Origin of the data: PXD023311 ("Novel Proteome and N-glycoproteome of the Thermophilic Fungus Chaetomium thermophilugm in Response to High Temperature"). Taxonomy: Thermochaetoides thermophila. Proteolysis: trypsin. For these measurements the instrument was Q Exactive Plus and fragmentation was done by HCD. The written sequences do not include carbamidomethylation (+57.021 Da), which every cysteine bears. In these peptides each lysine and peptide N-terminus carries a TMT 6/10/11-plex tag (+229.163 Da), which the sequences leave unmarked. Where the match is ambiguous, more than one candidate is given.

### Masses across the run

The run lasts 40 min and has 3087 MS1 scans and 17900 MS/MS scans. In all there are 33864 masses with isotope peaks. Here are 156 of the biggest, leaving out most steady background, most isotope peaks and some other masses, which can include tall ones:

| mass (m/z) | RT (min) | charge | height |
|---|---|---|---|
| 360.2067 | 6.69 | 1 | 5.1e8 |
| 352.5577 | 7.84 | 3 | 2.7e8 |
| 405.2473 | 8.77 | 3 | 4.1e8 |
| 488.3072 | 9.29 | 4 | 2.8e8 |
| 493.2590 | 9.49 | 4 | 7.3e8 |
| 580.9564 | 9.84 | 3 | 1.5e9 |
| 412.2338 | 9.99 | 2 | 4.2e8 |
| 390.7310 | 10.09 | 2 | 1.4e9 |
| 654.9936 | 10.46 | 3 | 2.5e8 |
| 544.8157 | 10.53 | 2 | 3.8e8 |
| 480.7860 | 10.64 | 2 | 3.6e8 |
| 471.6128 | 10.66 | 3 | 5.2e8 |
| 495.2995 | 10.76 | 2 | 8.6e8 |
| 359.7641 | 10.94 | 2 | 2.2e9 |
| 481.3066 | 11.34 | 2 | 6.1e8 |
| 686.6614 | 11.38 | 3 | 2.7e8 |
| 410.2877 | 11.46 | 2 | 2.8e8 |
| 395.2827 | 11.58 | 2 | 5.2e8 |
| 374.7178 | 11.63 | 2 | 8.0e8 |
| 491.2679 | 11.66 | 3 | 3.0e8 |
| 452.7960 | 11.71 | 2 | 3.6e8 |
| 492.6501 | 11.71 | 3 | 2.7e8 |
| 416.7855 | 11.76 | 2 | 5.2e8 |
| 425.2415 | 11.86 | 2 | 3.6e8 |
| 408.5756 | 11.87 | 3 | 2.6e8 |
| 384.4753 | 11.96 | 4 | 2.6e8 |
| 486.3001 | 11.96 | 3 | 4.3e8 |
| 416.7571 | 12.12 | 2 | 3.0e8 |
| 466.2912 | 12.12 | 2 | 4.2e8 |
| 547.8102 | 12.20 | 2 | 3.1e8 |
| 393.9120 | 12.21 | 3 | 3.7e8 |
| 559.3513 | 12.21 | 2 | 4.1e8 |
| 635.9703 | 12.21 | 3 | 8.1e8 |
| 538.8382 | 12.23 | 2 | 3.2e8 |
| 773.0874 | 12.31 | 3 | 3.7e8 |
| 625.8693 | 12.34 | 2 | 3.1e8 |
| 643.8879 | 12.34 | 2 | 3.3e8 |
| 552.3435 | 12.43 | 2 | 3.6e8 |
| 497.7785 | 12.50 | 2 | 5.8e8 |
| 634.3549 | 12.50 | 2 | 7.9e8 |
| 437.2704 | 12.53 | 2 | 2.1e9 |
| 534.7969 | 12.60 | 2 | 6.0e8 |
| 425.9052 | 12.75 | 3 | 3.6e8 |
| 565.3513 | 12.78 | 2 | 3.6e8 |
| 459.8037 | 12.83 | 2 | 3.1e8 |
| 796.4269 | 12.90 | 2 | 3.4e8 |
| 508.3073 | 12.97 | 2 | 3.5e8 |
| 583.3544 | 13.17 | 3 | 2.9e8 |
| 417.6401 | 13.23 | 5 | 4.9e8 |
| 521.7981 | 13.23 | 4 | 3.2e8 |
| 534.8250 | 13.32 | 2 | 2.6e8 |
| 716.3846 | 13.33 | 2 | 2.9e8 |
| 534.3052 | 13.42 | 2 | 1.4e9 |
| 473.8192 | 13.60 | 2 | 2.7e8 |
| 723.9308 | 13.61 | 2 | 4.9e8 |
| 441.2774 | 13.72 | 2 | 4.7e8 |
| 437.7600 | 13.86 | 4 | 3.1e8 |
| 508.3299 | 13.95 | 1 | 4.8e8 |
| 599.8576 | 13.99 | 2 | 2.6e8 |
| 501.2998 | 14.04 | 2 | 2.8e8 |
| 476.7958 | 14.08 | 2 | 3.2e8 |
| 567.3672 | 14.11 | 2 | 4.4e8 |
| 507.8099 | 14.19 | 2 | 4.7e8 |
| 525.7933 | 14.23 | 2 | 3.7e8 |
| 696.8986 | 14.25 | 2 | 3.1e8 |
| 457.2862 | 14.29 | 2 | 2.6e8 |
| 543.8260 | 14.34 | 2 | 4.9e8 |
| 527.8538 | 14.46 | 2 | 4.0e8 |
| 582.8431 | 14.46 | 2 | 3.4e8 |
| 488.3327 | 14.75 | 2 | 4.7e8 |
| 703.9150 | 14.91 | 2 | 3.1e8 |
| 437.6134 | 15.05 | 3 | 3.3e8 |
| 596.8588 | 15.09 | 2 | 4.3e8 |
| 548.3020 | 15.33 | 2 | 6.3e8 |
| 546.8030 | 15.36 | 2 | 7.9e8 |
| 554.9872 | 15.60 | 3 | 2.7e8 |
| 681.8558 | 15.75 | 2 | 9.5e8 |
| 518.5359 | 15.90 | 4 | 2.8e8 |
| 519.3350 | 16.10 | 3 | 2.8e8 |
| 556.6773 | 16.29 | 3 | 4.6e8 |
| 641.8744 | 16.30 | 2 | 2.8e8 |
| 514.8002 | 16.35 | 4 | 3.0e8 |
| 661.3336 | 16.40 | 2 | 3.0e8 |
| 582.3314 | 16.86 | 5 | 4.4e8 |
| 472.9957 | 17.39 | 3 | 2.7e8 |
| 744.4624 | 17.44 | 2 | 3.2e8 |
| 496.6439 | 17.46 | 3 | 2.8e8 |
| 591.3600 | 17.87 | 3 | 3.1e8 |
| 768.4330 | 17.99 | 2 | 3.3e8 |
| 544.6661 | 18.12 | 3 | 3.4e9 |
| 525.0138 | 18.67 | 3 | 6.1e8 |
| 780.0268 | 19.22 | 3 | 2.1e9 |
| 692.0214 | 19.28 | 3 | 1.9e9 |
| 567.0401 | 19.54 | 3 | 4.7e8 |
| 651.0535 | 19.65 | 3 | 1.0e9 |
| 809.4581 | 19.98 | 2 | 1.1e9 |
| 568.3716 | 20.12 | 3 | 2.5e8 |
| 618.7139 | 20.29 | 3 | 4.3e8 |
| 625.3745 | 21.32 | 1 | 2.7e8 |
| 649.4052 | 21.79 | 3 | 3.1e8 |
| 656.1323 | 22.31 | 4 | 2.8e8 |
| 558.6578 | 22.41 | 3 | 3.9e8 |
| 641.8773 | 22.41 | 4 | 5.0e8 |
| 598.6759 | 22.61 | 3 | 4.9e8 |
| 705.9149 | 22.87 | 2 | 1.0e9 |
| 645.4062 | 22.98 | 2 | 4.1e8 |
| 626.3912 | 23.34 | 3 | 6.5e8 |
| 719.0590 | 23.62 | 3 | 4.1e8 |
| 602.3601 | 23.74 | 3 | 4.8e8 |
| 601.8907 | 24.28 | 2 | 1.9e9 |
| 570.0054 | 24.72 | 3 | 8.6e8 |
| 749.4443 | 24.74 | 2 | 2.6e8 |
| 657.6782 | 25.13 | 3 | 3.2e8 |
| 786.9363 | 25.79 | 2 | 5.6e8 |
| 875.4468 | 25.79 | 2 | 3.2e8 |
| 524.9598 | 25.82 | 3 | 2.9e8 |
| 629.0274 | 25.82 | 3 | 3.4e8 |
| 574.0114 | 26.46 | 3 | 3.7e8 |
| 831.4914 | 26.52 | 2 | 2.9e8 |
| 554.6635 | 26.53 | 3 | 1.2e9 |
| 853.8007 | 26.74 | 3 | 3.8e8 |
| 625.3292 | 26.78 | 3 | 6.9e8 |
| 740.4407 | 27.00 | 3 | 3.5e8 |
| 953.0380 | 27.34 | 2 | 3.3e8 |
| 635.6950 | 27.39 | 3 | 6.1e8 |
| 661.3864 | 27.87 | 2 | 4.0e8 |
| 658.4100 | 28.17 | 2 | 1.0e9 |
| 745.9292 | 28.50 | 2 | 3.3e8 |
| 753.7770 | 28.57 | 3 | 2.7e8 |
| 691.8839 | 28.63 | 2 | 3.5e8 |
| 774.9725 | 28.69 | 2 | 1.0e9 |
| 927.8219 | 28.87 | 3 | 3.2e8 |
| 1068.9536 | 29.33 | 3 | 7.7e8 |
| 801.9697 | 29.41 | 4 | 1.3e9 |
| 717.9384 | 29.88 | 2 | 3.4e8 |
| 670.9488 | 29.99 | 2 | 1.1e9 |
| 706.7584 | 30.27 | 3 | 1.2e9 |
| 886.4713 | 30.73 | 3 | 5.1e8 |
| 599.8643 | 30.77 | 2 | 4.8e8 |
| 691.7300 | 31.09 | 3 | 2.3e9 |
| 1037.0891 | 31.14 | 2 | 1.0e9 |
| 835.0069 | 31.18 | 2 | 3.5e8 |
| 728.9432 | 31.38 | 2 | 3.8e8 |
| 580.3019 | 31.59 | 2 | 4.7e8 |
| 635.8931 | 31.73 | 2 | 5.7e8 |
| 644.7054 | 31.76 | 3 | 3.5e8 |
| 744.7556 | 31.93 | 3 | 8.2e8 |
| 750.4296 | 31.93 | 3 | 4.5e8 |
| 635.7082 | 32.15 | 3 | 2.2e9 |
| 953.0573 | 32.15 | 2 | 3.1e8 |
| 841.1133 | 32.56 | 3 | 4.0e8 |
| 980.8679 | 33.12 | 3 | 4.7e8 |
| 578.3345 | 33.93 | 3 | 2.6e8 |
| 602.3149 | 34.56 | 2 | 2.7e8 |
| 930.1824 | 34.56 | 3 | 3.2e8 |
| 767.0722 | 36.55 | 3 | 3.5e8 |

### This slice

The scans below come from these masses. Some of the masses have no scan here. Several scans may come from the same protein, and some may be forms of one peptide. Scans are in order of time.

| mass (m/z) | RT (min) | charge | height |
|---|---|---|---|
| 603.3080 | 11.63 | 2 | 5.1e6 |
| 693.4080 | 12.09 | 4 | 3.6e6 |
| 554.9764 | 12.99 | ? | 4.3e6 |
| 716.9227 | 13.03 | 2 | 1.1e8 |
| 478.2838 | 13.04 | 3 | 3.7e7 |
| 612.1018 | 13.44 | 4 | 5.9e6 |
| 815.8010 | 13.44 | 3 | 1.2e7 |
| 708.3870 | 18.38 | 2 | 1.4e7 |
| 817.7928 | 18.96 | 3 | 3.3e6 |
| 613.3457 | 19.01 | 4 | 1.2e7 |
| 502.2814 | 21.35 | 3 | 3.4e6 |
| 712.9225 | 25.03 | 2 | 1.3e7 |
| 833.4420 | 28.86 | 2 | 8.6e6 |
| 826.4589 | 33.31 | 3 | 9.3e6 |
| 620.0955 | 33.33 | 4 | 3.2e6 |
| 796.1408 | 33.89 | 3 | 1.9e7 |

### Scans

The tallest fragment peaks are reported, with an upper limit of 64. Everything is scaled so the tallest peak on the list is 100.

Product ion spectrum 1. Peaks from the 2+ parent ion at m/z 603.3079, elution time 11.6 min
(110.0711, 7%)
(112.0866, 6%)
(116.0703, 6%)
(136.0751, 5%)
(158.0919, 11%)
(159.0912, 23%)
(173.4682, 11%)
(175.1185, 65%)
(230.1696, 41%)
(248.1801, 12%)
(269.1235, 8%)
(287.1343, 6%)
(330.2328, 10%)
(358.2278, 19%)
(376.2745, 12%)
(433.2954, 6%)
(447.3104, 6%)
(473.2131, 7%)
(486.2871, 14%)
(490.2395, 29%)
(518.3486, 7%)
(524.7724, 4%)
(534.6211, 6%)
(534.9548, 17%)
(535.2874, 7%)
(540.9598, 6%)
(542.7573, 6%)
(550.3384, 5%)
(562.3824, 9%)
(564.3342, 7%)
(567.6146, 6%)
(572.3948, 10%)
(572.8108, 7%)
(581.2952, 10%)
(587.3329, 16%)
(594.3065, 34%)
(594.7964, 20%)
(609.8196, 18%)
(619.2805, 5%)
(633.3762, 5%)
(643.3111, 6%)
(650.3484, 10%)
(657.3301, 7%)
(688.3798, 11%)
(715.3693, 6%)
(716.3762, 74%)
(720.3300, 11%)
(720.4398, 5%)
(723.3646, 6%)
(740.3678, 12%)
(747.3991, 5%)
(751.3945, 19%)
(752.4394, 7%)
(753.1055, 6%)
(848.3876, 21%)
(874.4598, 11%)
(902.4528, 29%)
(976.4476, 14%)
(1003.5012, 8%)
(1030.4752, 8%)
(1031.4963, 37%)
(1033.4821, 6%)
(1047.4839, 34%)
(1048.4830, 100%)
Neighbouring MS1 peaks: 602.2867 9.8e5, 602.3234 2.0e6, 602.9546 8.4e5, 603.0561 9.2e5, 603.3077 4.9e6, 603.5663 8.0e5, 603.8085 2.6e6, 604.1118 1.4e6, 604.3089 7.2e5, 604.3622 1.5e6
Annotated peaks: y1 at 175.1185, y3 at 490.2395, y4 at 619.2805, y5 at 720.3300, y6 at 848.3876, b1 at 358.2278, b2 at 486.2871, b3 at 587.3329, b4 at 716.3762, b5 at 902.4528, b6 at 1031.4963, y1-NH3 at 158.0919, y2-NH3 at 287.1343, y3-NH3 at 473.2131, a1 at 330.2328, a4 at 688.3798, a5 at 874.4598, a6 at 1003.5012, parent-H2O(2+) at 594.3065, parent-NH3(2+) at 594.7964, imm(R-NH3) at 112.0866, imm(W) at 159.0912, whole tag at 230.1696
First choice: QQTEWER
Certainty: firm
From: Putative mitochondrion protein (CTHT_0058180, G0SCR7, Chaetomium thermophilum)

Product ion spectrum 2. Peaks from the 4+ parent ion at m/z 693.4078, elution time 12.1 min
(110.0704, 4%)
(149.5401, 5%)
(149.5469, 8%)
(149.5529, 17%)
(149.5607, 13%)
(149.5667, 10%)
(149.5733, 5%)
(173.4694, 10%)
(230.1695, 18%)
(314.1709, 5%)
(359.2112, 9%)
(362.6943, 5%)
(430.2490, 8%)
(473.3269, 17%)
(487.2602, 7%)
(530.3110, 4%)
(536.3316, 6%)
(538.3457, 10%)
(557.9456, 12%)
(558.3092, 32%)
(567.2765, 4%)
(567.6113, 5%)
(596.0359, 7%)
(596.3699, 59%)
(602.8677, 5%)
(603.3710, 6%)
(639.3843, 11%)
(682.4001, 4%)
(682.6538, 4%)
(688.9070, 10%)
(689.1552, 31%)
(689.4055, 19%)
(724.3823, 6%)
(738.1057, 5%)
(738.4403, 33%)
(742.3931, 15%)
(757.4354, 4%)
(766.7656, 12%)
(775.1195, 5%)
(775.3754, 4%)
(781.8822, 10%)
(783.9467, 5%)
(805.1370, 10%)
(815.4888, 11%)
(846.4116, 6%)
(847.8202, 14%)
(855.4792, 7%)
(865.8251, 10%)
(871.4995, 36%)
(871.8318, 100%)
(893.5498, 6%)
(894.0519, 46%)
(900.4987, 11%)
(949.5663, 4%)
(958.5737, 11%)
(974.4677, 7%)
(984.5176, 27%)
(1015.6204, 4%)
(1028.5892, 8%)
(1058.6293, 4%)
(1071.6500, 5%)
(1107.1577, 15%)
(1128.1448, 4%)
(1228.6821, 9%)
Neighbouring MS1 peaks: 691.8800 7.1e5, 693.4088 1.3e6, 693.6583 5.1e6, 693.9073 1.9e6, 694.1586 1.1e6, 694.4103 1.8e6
Annotated peaks: y2 at 473.3269, y6(2+) at 538.3457, y7(2+) at 602.8677, y10(2+) at 894.0519, y10(3+) at 596.3699, y11(2+) at 958.5737, y11(3+) at 639.3843, y13(2+) at 1058.6293, y14(2+) at 1107.1577, y14(3+) at 738.4403, b1 at 359.2112, b2 at 430.2490, b3 at 558.3092, b5 at 742.3931, b6 at 855.4792, b7 at 984.5176, b10(2+) at 783.9467, b15(3+) at 766.7656, y11-H2O(2+) at 949.5663, b5-H2O at 724.3823, a3 at 530.3110, parent-H2O(4+) at 688.9070, parent-NH3(4+) at 689.1552, internal-PQKEST at 900.4987, whole tag at 230.1695, y7(2+)+i at 603.3710, parent-NH3(4+)+i at 689.4055
First choice: EAQPSIEPQKESTGKPK
Certainty: firm
From: BTB domain-containing protein (CTHT_0050450, G0SD17, Chaetomium thermophilum)

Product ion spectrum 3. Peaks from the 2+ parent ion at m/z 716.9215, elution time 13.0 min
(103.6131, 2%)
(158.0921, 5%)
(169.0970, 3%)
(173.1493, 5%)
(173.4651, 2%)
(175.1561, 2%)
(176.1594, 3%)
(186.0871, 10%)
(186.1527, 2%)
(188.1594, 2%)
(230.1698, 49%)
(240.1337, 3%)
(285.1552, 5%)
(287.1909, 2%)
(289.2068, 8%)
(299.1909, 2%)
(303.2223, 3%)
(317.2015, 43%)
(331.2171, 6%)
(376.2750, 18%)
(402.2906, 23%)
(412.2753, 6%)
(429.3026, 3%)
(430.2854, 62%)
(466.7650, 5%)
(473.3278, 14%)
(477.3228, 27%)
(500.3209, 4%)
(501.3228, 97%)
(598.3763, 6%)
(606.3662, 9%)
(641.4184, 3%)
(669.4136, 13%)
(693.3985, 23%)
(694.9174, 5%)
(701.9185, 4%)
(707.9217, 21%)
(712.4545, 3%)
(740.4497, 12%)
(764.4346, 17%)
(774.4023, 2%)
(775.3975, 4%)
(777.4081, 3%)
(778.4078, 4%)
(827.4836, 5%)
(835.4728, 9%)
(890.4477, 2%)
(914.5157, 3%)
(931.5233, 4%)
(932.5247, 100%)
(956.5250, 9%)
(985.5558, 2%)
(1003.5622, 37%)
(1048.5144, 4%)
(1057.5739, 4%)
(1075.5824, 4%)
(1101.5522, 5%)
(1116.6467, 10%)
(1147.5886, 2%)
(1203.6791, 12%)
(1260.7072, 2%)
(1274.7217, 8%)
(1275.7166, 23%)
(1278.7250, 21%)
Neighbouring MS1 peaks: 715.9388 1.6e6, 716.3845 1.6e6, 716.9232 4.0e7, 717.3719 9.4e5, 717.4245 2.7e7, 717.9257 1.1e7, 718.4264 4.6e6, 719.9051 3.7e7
Annotated peaks: y1 at 376.2750, y2 at 477.3228, y3 at 606.3662, y4 at 693.3985, y5 at 764.4346, y6 at 835.4728, y7 at 932.5247, y7(2+) at 466.7650, y8 at 1003.5622, y9 at 1116.6467, b1 at 317.2015, b2 at 430.2854, b3 at 501.3228, b4 at 598.3763, b5 at 669.4136, b6 at 740.4497, b7 at 827.4836, b8 at 956.5250, b9 at 1057.5739, y7-H2O at 914.5157, y8-H2O at 985.5558, b2-H2O at 412.2753, a1 at 289.2068, a2 at 402.2906, a3 at 473.3278, a5 at 641.4184, a6 at 712.4545, parent-H2O(2+) at 707.9217, internal-AP at 169.0970, internal-APA at 240.1337, whole tag at 230.1698
First choice: SIAPAASETK
Certainty: firm
From: Branched-chain-amino-acid aminotransferase (CTHT_0042870, G0SAN1, Chaetomium thermophilum)

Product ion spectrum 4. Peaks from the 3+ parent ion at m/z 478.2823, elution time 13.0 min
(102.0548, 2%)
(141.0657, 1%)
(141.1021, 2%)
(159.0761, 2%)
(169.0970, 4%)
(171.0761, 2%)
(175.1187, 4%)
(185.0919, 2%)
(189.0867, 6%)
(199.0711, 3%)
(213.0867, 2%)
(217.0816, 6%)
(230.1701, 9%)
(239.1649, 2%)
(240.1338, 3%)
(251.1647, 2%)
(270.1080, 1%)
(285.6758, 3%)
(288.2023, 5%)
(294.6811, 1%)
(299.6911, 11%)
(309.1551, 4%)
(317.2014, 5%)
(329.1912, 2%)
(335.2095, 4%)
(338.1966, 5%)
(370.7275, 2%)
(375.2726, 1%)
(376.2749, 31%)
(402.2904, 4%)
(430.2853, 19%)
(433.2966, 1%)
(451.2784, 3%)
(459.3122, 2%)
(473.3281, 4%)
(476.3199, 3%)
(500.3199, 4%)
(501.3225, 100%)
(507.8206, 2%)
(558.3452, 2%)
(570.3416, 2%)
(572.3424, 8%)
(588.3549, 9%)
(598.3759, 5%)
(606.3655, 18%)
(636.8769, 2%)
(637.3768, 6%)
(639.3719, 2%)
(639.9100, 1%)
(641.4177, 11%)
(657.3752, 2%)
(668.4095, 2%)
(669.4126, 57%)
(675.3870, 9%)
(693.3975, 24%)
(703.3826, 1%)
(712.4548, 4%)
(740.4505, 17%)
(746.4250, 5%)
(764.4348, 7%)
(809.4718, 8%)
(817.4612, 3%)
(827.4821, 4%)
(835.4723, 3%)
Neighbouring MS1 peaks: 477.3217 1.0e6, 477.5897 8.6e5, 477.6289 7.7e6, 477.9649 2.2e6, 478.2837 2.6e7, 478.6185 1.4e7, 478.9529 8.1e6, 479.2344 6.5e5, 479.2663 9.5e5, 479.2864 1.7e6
The same neutral mass as scan 3, in a different charge state and at about the same time. The peaks in common include that scan's b5, b6, b7, y1, y3, y4, y5 and y6.
Annotated peaks: y1 at 376.2749, y2(2+) at 239.1649, y3 at 606.3655, y4 at 693.3975, y5 at 764.4348, y6 at 835.4723, b1 at 317.2014, b2 at 430.2853, b3 at 501.3225, b4 at 598.3759, b5 at 669.4126, b6 at 740.4505, b7 at 827.4821, y2-H2O at 459.3122, y3-H2O at 588.3549, y3-H2O(2+) at 294.6811, y4-H2O at 675.3870, y4-H2O(2+) at 338.1966, y5-H2O at 746.4250, y6-H2O at 817.4612, b7-H2O at 809.4718, a2 at 402.2904, a3 at 473.3281, a5 at 641.4177, a6 at 712.4548, internal-AS-H2O at 141.0657, internal-AP-CO at 141.1021, internal-AS at 159.0761, internal-AP at 169.0970, internal-SE-CO at 189.0867, internal-SE-H2O at 199.0711, internal-SE at 217.0816, internal-APA at 240.1338, imm(E) at 102.0548, whole tag at 230.1701
First choice: SIAPAASETK
Certainty: firm
From: Branched-chain-amino-acid aminotransferase (CTHT_0042870, G0SAN1, Chaetomium thermophilum)

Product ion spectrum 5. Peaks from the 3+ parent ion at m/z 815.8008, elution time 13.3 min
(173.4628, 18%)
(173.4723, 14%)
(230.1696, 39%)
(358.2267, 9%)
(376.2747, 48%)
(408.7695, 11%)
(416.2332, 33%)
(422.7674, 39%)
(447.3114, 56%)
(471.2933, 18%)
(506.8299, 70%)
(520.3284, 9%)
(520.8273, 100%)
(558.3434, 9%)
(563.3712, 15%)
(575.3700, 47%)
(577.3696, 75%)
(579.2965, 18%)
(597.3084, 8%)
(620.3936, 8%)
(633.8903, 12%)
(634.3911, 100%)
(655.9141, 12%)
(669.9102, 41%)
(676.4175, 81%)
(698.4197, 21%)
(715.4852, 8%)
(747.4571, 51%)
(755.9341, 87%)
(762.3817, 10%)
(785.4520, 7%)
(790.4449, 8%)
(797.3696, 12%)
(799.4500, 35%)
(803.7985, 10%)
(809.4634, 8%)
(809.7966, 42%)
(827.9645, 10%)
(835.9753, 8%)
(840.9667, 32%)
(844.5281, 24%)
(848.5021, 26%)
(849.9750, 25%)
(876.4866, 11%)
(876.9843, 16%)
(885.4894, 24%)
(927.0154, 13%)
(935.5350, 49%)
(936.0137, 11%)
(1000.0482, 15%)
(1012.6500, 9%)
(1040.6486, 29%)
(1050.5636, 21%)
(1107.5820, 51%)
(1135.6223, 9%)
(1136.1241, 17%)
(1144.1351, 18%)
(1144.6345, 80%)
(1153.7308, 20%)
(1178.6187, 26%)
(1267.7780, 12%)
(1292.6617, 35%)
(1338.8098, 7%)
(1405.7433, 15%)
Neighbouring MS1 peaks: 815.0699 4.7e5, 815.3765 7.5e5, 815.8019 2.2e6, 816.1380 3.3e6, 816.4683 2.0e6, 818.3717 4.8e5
Annotated peaks: y1 at 376.2747, y2 at 447.3114, y3 at 575.3700, y4 at 676.4175, y5 at 747.4571, y6 at 848.5021, y7 at 935.5350, y8 at 1050.5636, y9 at 1107.5820, y10 at 1178.6187, y11 at 1292.6617, y12 at 1405.7433, b1 at 358.2267, b2 at 715.4852, b3 at 844.5281, b3(2+) at 422.7674, b4(2+) at 471.2933, b5 at 1040.6486, b5(2+) at 520.8273, b6 at 1153.7308, b6(2+) at 577.3696, b7 at 1267.7780, b7(2+) at 634.3911, b8 at 1338.8098, b8(2+) at 669.9102, b9(2+) at 698.4197, b10(2+) at 755.9341, b11(2+) at 799.4500, b12(2+) at 849.9750, b13(2+) at 885.4894, b14(2+) at 936.0137, b15(2+) at 1000.0482, y3-NH3 at 558.3434, b11-H2O(2+) at 790.4449, b12-H2O(2+) at 840.9667, b13-H2O(2+) at 876.4866, b13-NH3(2+) at 876.9843, b14-H2O(2+) at 927.0154, a5 at 1012.6500, parent-H2O(3+) at 809.7966, whole tag at 230.1696
First choice: QKEPVINAGDSTATQAK
Certainty: firm
From: BTB domain-containing protein (CTHT_0050450, G0SD17, Chaetomium thermophilum)

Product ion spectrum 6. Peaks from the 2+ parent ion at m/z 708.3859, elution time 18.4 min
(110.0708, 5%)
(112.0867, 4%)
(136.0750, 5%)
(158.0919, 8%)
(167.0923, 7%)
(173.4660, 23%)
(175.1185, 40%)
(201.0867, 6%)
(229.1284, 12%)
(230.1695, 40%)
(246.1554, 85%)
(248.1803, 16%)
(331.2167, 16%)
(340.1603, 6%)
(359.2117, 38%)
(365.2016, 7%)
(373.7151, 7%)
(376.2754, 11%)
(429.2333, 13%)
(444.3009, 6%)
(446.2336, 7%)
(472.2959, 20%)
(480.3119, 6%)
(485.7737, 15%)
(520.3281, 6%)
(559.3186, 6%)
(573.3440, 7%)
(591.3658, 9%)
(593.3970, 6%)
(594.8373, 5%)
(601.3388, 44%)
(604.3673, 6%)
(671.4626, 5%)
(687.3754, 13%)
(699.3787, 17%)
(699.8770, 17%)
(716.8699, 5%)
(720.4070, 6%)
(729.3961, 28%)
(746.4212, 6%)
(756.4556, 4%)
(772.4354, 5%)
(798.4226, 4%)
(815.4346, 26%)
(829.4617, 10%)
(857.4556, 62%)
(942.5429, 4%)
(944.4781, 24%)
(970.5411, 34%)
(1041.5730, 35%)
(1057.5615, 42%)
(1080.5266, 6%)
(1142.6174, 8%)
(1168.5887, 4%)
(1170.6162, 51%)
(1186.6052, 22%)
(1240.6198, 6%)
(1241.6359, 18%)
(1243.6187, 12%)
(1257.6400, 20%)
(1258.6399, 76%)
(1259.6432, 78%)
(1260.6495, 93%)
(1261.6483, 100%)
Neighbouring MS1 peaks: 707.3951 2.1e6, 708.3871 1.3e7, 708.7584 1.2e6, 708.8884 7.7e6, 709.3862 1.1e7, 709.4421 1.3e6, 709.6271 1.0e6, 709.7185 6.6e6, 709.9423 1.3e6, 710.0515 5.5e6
Annotated peaks: y1 at 175.1185, y2 at 246.1554, y4 at 446.2336, y5 at 559.3186, y6 at 687.3754, y7 at 815.4346, y8 at 944.4781, y9 at 1057.5615, b1 at 359.2117, b2 at 472.2959, b3 at 601.3388, b4 at 729.3961, b5 at 857.4556, b6 at 970.5411, b7 at 1041.5730, b8 at 1170.6162, y1-NH3 at 158.0919, y2-NH3 at 229.1284, a1 at 331.2167, a2 at 444.3009, a3 at 573.3440, a5 at 829.4617, a6 at 942.5429, a8 at 1142.6174, parent-H2O(2+) at 699.3787, parent-NH3(2+) at 699.8770, internal-AE at 201.0867, imm(R-NH3) at 112.0867, whole tag at 230.1695
First choice: ELEQQLAEAR
Certainty: firm
From: Putative cell fusion protein (CTHT_0014600, G0S1S1, Chaetomium thermophilum)

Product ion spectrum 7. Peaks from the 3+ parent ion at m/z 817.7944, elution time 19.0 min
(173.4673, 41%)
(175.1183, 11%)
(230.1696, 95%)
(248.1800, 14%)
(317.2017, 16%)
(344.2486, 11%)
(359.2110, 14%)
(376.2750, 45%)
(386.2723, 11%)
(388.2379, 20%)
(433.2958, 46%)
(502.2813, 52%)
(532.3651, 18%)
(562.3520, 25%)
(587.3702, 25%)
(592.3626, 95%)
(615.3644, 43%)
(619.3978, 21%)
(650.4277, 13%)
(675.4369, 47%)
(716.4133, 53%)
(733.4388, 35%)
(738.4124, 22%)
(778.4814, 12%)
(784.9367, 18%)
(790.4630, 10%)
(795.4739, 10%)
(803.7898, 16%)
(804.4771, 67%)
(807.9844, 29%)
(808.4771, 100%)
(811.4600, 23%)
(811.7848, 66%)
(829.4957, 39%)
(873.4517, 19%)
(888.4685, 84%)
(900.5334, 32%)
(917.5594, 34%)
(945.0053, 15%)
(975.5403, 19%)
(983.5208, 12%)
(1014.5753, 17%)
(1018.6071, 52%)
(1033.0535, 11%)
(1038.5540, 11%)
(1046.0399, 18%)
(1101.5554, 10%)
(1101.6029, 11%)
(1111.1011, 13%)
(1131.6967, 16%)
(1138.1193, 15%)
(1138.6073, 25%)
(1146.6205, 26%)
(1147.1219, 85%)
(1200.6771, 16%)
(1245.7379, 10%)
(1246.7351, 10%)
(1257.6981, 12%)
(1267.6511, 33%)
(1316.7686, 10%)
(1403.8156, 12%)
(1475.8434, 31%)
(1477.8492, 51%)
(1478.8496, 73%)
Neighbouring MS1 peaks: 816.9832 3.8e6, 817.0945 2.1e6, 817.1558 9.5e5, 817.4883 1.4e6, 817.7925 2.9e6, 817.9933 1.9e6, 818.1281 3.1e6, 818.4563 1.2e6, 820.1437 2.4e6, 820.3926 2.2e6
Annotated peaks: y1 at 376.2750, y2 at 562.3520, y3 at 675.4369, y4 at 790.4630, y6 at 975.5403, y8 at 1267.6511, y12(2+) at 983.5208, y13(2+) at 1033.0535, b1 at 386.2723, b6(2+) at 592.3626, b8 at 1475.8434, b8(2+) at 738.4124, b11(2+) at 888.4685, b12(2+) at 945.0053, parent-H2O(3+) at 811.4600, parent-NH3(3+) at 811.7848, whole tag at 230.1696
First choice: RVPKEDYEGQDLWK selected as M+1
Certainty: firm
From: Putative mitochondrion protein (CTHT_0058180, G0SCR7, Chaetomium thermophilum)

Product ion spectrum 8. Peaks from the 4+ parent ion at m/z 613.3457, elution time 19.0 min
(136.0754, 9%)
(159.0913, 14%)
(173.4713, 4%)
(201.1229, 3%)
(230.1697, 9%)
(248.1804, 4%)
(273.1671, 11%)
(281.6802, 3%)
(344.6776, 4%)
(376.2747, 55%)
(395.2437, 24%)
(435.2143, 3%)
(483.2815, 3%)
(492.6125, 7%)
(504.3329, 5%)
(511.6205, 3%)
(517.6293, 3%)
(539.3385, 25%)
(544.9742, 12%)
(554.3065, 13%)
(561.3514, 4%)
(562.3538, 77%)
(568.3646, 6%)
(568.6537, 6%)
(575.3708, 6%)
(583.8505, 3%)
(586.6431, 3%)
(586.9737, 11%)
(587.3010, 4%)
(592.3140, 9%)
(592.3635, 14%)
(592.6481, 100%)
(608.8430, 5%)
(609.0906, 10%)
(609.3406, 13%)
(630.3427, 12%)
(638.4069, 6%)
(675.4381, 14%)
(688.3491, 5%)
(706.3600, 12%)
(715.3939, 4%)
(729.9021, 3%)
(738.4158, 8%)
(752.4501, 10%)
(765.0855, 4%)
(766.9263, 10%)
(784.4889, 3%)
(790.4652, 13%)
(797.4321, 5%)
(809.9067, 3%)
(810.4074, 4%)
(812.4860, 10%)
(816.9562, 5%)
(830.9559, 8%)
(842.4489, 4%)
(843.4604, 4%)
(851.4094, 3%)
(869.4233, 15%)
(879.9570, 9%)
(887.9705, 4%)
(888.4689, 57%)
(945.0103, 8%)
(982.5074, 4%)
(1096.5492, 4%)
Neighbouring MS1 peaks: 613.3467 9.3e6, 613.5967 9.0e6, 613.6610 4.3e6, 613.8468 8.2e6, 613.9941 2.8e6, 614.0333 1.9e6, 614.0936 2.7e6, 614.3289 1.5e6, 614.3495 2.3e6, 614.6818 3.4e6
Annotated peaks: y1 at 376.2747, y2 at 562.3538, y2(2+) at 281.6802, y3 at 675.4381, y4 at 790.4652, b6(2+) at 592.3635, b6(3+) at 395.2437, b8(2+) at 738.4158, b8(3+) at 492.6125, b9(2+) at 766.9263, b9(3+) at 511.6205, b10(2+) at 830.9559, b10(3+) at 554.3065, b11(2+) at 888.4689, b11(3+) at 592.6481, b12(2+) at 945.0103, b12(3+) at 630.3427, y2-NH3(2+) at 273.1671, b6-NH3(2+) at 583.8505, b8-NH3(2+) at 729.9021, b11-NH3(2+) at 879.9570, parent-H2O(4+) at 608.8430, parent-NH3(4+) at 609.0906, imm(Y) at 136.0754, imm(W) at 159.0913, whole tag at 230.1697, parent-NH3(4+)+i at 609.3406
First choice: RVPKEDYEGQDLWK
Certainty: firm
From: Putative mitochondrion protein (CTHT_0058180, G0SCR7, Chaetomium thermophilum)

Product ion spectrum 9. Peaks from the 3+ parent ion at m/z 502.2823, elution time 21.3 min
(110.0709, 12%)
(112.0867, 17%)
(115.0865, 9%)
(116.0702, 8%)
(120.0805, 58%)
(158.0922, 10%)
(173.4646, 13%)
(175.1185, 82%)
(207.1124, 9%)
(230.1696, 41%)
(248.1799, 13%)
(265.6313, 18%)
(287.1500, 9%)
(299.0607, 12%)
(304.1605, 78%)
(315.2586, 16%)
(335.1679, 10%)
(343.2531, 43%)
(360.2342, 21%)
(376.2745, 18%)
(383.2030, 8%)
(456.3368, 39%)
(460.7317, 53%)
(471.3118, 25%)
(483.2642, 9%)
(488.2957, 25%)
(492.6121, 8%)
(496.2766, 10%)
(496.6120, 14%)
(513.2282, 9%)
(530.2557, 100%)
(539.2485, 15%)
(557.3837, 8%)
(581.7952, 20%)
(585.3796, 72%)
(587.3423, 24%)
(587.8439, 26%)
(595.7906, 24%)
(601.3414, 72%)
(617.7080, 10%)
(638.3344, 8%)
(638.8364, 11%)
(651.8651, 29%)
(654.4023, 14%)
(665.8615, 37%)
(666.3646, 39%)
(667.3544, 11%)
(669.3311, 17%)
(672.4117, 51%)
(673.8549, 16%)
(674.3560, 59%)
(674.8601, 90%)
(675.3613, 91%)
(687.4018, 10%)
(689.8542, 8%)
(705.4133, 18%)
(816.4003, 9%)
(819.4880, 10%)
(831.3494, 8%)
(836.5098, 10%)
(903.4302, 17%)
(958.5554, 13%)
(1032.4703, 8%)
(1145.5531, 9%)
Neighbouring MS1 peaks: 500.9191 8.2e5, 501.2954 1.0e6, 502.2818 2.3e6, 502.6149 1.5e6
Annotated peaks: y1 at 175.1185, y2 at 304.1605, y4 at 530.2557, y4(2+) at 265.6313, y9(2+) at 581.7952, b1 at 343.2531, b6(2+) at 488.2957, b8(2+) at 601.3414, b9(2+) at 665.8615, y1-NH3 at 158.0922, y4-NH3 at 513.2282, y9-NH3 at 1145.5531, b6-NH3 at 958.5554, a1 at 315.2586, parent-H2O(3+) at 496.2766, imm(R-NH3) at 112.0867, imm(F) at 120.0805, whole tag at 230.1696, parent-H2O(3+)+i at 496.6120, b9(2+)+i at 666.3646
First choice: LESRFIPEER
Certainty: tentative
From: Branched-chain-amino-acid aminotransferase (CTHT_0042870, G0SAN1, Chaetomium thermophilum), if the peptide is right

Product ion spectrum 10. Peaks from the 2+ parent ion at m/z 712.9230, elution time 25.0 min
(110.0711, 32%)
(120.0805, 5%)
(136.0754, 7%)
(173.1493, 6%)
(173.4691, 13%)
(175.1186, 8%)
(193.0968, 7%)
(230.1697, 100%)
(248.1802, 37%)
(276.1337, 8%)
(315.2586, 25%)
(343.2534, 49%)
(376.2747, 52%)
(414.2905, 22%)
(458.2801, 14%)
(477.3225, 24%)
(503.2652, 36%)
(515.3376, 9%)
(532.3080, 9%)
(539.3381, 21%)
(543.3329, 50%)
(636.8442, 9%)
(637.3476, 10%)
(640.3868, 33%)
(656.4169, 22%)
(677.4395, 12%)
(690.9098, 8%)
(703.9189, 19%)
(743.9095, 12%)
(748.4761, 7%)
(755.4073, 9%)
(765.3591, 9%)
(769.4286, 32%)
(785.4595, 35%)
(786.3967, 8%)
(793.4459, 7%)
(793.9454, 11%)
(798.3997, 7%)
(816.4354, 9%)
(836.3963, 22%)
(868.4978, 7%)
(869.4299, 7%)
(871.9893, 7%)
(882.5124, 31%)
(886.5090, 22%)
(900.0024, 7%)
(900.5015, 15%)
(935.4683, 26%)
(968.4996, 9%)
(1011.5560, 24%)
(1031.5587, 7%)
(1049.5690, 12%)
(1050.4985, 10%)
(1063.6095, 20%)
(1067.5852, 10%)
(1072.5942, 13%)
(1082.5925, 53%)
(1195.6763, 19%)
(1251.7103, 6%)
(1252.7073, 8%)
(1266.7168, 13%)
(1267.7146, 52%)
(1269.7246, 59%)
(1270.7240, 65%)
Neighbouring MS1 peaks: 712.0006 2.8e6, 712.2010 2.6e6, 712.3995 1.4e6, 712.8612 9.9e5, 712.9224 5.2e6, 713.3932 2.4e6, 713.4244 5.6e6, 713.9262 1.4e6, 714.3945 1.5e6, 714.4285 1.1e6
Annotated peaks: y1 at 376.2747, y2 at 539.3381, y3 at 640.3868, y4 at 769.4286, y5 at 882.5124, y6 at 1011.5560, y7 at 1082.5925, b1 at 343.2534, b2 at 414.2905, b3 at 543.3329, b4 at 656.4169, b5 at 785.4595, b6 at 886.5090, b7 at 1049.5690, b6-H2O at 868.4978, b7-H2O at 1031.5587, a1 at 315.2586, a3 at 515.3376, parent-H2O(2+) at 703.9189, imm(Y) at 136.0754, whole tag at 230.1697
First choice: LAELETYK
Certainty: firm
From: Putative cell fusion protein (CTHT_0014600, G0S1S1, Chaetomium thermophilum)

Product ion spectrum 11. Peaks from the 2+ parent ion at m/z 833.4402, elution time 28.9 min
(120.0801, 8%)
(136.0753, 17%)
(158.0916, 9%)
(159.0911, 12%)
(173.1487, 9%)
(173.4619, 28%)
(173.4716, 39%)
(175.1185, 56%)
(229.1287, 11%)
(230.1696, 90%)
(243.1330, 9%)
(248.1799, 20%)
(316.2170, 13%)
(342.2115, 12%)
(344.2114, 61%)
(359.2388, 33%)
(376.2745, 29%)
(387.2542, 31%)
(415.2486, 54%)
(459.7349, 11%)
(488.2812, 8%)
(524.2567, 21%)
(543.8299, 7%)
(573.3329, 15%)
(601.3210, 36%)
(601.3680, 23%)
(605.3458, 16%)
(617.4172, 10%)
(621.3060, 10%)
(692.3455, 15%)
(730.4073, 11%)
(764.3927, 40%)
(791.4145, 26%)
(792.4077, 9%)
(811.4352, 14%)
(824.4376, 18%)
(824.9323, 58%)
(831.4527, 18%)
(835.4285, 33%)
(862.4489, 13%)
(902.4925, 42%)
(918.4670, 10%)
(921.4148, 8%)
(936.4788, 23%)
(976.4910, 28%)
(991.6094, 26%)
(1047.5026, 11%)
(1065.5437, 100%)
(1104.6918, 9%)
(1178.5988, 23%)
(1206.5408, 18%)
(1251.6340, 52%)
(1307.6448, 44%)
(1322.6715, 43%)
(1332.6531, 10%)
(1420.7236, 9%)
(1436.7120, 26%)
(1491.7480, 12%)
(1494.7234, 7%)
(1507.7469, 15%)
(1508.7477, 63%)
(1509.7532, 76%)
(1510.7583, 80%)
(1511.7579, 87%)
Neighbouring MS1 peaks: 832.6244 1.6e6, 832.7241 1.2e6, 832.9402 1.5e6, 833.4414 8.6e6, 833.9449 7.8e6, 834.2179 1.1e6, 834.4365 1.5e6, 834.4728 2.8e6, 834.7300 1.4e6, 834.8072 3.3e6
Annotated peaks: y1 at 175.1185, y3 at 359.2388, y4 at 488.2812, y5 at 601.3680, y6 at 730.4073, y7 at 831.4527, y8 at 902.4925, y9 at 1065.5437, y10 at 1251.6340, y11 at 1322.6715, b1 at 344.2114, b2 at 415.2486, b3 at 601.3210, b4 at 764.3927, b5 at 835.4285, b6 at 936.4788, b8 at 1178.5988, b9 at 1307.6448, b10 at 1420.7236, y1-NH3 at 158.0916, y2-NH3 at 229.1287, y3-NH3 at 342.2115, b6-H2O at 918.4670, b7-H2O at 1047.5026, a1 at 316.2170, a2 at 387.2542, a3 at 573.3329, parent-H2O(2+) at 824.4376, parent-NH3(2+) at 824.9323, internal-EL at 243.1330, imm(Y) at 136.0753, imm(W) at 159.0911, whole tag at 230.1696
First choice: NAWYATELELAR
Certainty: firm
From: Putative cell fusion protein (CTHT_0014600, G0S1S1, Chaetomium thermophilum)

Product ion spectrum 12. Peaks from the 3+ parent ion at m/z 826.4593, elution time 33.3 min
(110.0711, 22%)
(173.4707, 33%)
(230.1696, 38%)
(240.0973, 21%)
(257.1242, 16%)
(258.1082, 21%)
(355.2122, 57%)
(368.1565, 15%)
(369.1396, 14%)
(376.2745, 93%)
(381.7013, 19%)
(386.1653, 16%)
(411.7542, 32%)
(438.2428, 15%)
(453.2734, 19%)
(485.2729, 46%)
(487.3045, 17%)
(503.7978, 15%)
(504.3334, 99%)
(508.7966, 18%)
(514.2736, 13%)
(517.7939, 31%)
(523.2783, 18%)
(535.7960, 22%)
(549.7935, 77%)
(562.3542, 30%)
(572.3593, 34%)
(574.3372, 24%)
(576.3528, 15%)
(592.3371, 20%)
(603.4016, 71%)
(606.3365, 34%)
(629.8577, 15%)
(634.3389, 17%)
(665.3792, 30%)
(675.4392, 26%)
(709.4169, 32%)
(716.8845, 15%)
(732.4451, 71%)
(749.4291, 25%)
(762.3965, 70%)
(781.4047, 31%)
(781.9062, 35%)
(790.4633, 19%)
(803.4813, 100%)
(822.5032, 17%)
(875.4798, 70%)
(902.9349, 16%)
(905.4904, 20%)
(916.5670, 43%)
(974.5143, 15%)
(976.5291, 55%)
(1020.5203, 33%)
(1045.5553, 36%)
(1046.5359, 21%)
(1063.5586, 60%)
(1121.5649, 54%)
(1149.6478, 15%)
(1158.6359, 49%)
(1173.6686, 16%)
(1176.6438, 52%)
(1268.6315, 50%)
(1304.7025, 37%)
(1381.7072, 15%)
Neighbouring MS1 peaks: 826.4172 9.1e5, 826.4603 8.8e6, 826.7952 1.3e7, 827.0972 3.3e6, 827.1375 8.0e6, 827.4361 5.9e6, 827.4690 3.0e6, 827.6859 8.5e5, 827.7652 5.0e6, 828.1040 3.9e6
Annotated peaks: y1 at 376.2745, y2 at 504.3334, y3 at 603.4016, y4 at 732.4451, y5 at 803.4813, y6 at 916.5670, y8 at 1173.6686, b3 at 634.3389, b4 at 762.3965, b5 at 875.4798, b6 at 976.5291, b7 at 1063.5586, b8 at 1176.6438, b9 at 1304.7025, y2-NH3 at 487.3045, b7-H2O at 1045.5553, b7-NH3 at 1046.5359, b8-H2O at 1158.6359, internal-EQ-H2O at 240.0973, internal-QQ at 257.1242, internal-EQ at 258.1082, internal-EQQ-H2O at 368.1565, internal-EQQ at 386.1653, whole tag at 230.1696
First choice: FEQQITSIQQELAEVQK
Certainty: firm
From: Putative cell fusion protein (CTHT_0014600, G0S1S1, Chaetomium thermophilum)
Probably co-isolated: AVATHLM[Oxidation]ELFTDDDLWK [z=3] - y2 at 562.3542, b4 at 572.3593, y3 at 675.4392, b5 at 709.4169, y4 at 790.4633, b6 at 822.5032, y5 at 905.4904, y6 at 1020.5203, y7 at 1121.5649, y8 at 1268.6315

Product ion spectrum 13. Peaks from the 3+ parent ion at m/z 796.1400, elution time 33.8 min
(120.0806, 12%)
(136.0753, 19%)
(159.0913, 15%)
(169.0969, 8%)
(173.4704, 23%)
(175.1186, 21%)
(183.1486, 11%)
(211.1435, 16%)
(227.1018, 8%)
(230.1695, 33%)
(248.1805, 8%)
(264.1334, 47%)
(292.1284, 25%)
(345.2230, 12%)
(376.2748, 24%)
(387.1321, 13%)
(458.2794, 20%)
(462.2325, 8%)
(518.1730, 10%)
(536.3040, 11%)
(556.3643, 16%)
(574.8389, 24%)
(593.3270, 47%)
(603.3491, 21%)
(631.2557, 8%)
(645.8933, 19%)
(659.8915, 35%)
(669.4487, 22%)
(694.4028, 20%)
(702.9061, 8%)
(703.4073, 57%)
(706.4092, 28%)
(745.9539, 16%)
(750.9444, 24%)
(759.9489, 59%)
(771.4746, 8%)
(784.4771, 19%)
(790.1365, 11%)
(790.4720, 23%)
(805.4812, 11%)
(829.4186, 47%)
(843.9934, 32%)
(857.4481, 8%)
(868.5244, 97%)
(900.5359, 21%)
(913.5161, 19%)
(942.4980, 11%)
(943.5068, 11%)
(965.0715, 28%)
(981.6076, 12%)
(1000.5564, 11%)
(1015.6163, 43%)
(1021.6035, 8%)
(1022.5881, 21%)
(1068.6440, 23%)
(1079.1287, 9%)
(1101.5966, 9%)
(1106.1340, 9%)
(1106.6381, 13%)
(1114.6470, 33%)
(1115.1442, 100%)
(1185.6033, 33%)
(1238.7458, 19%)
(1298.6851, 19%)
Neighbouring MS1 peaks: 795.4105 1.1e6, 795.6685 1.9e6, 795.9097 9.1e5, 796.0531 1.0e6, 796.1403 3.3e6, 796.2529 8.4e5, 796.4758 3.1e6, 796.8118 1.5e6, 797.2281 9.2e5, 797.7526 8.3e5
Annotated peaks: y1 at 175.1186, y3 at 345.2230, y7 at 771.4746, y8 at 868.5244, y9 at 981.6076, y10 at 1068.6440, y12 at 1238.7458, y16(2+) at 965.0715, y17(2+) at 1022.5881, b2 at 458.2794, b6(2+) at 574.8389, b7(2+) at 603.3491, b8(2+) at 659.8915, b9(2+) at 703.4073, b10(2+) at 759.9489, b12(2+) at 843.9934, b13(2+) at 900.5359, b15(2+) at 1021.6035, b9-H2O(2+) at 694.4028, b10-H2O(2+) at 750.9444, parent-H2O(3+) at 790.1365, parent-NH3(3+) at 790.4720, internal-PA at 169.0969, internal-LP-CO at 183.1486, internal-LP at 211.1435, imm(F) at 120.0806, whole tag at 230.1695
First choice: IDKFGEGLSLPALLEVAR
Certainty: firm
From: BTB domain-containing protein (CTHT_0050450, G0SD17, Chaetomium thermophilum)

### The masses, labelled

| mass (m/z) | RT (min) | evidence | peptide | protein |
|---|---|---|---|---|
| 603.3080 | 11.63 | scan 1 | QQTEWER | Putative mitochondrion protein (G0SCR7) |
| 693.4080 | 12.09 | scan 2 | EAQPSIEPQKESTGKPK | BTB domain-containing protein (G0SD17) |
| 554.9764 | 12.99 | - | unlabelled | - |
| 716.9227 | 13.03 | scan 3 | SIAPAASETK | Branched-chain-amino-acid aminotransferase (G0SAN1) |
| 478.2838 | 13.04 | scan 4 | SIAPAASETK | Branched-chain-amino-acid aminotransferase (G0SAN1) |
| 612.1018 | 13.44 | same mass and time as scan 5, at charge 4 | QKEPVINAGDSTATQAK | BTB domain-containing protein (G0SD17) |
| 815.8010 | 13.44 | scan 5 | QKEPVINAGDSTATQAK | BTB domain-containing protein (G0SD17) |
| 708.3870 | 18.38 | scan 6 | ELEQQLAEAR | Putative cell fusion protein (G0S1S1) |
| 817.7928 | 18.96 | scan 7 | RVPKEDYEGQDLWK selected as M+1 | Putative mitochondrion protein (G0SCR7) |
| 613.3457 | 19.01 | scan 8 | RVPKEDYEGQDLWK | Putative mitochondrion protein (G0SCR7) |
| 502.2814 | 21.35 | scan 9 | LESRFIPEER (only a guess) | Branched-chain-amino-acid aminotransferase (G0SAN1), if the peptide is right |
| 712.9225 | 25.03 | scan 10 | LAELETYK | Putative cell fusion protein (G0S1S1) |
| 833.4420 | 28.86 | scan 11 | NAWYATELELAR | Putative cell fusion protein (G0S1S1) |
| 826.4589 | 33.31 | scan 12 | FEQQITSIQQELAEVQK | Putative cell fusion protein (G0S1S1) |
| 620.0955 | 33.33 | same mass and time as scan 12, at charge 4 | FEQQITSIQQELAEVQK | Putative cell fusion protein (G0S1S1) |
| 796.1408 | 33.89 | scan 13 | IDKFGEGLSLPALLEVAR | BTB domain-containing protein (G0SD17) |

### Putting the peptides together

- Scans 1, 7 and 8: 2 peptides of Putative mitochondrion protein (CTHT_0058180, G0SCR7, Chaetomium thermophilum). These scans cover residues 101-107 and 200-213 of its 240 residues.
- Scans 2, 5 and 13: 3 peptides of BTB domain-containing protein (CTHT_0050450, G0SD17, Chaetomium thermophilum). These scans cover residues 423-440, 877-893 and 1069-1085 of its 1169 residues.
- Scans 6, 10, 11 and 12: 4 peptides of Putative cell fusion protein (CTHT_0014600, G0S1S1, Chaetomium thermophilum). These scans cover residues 702-713, 864-871, 1165-1174 and 1289-1305 of its 1512 residues.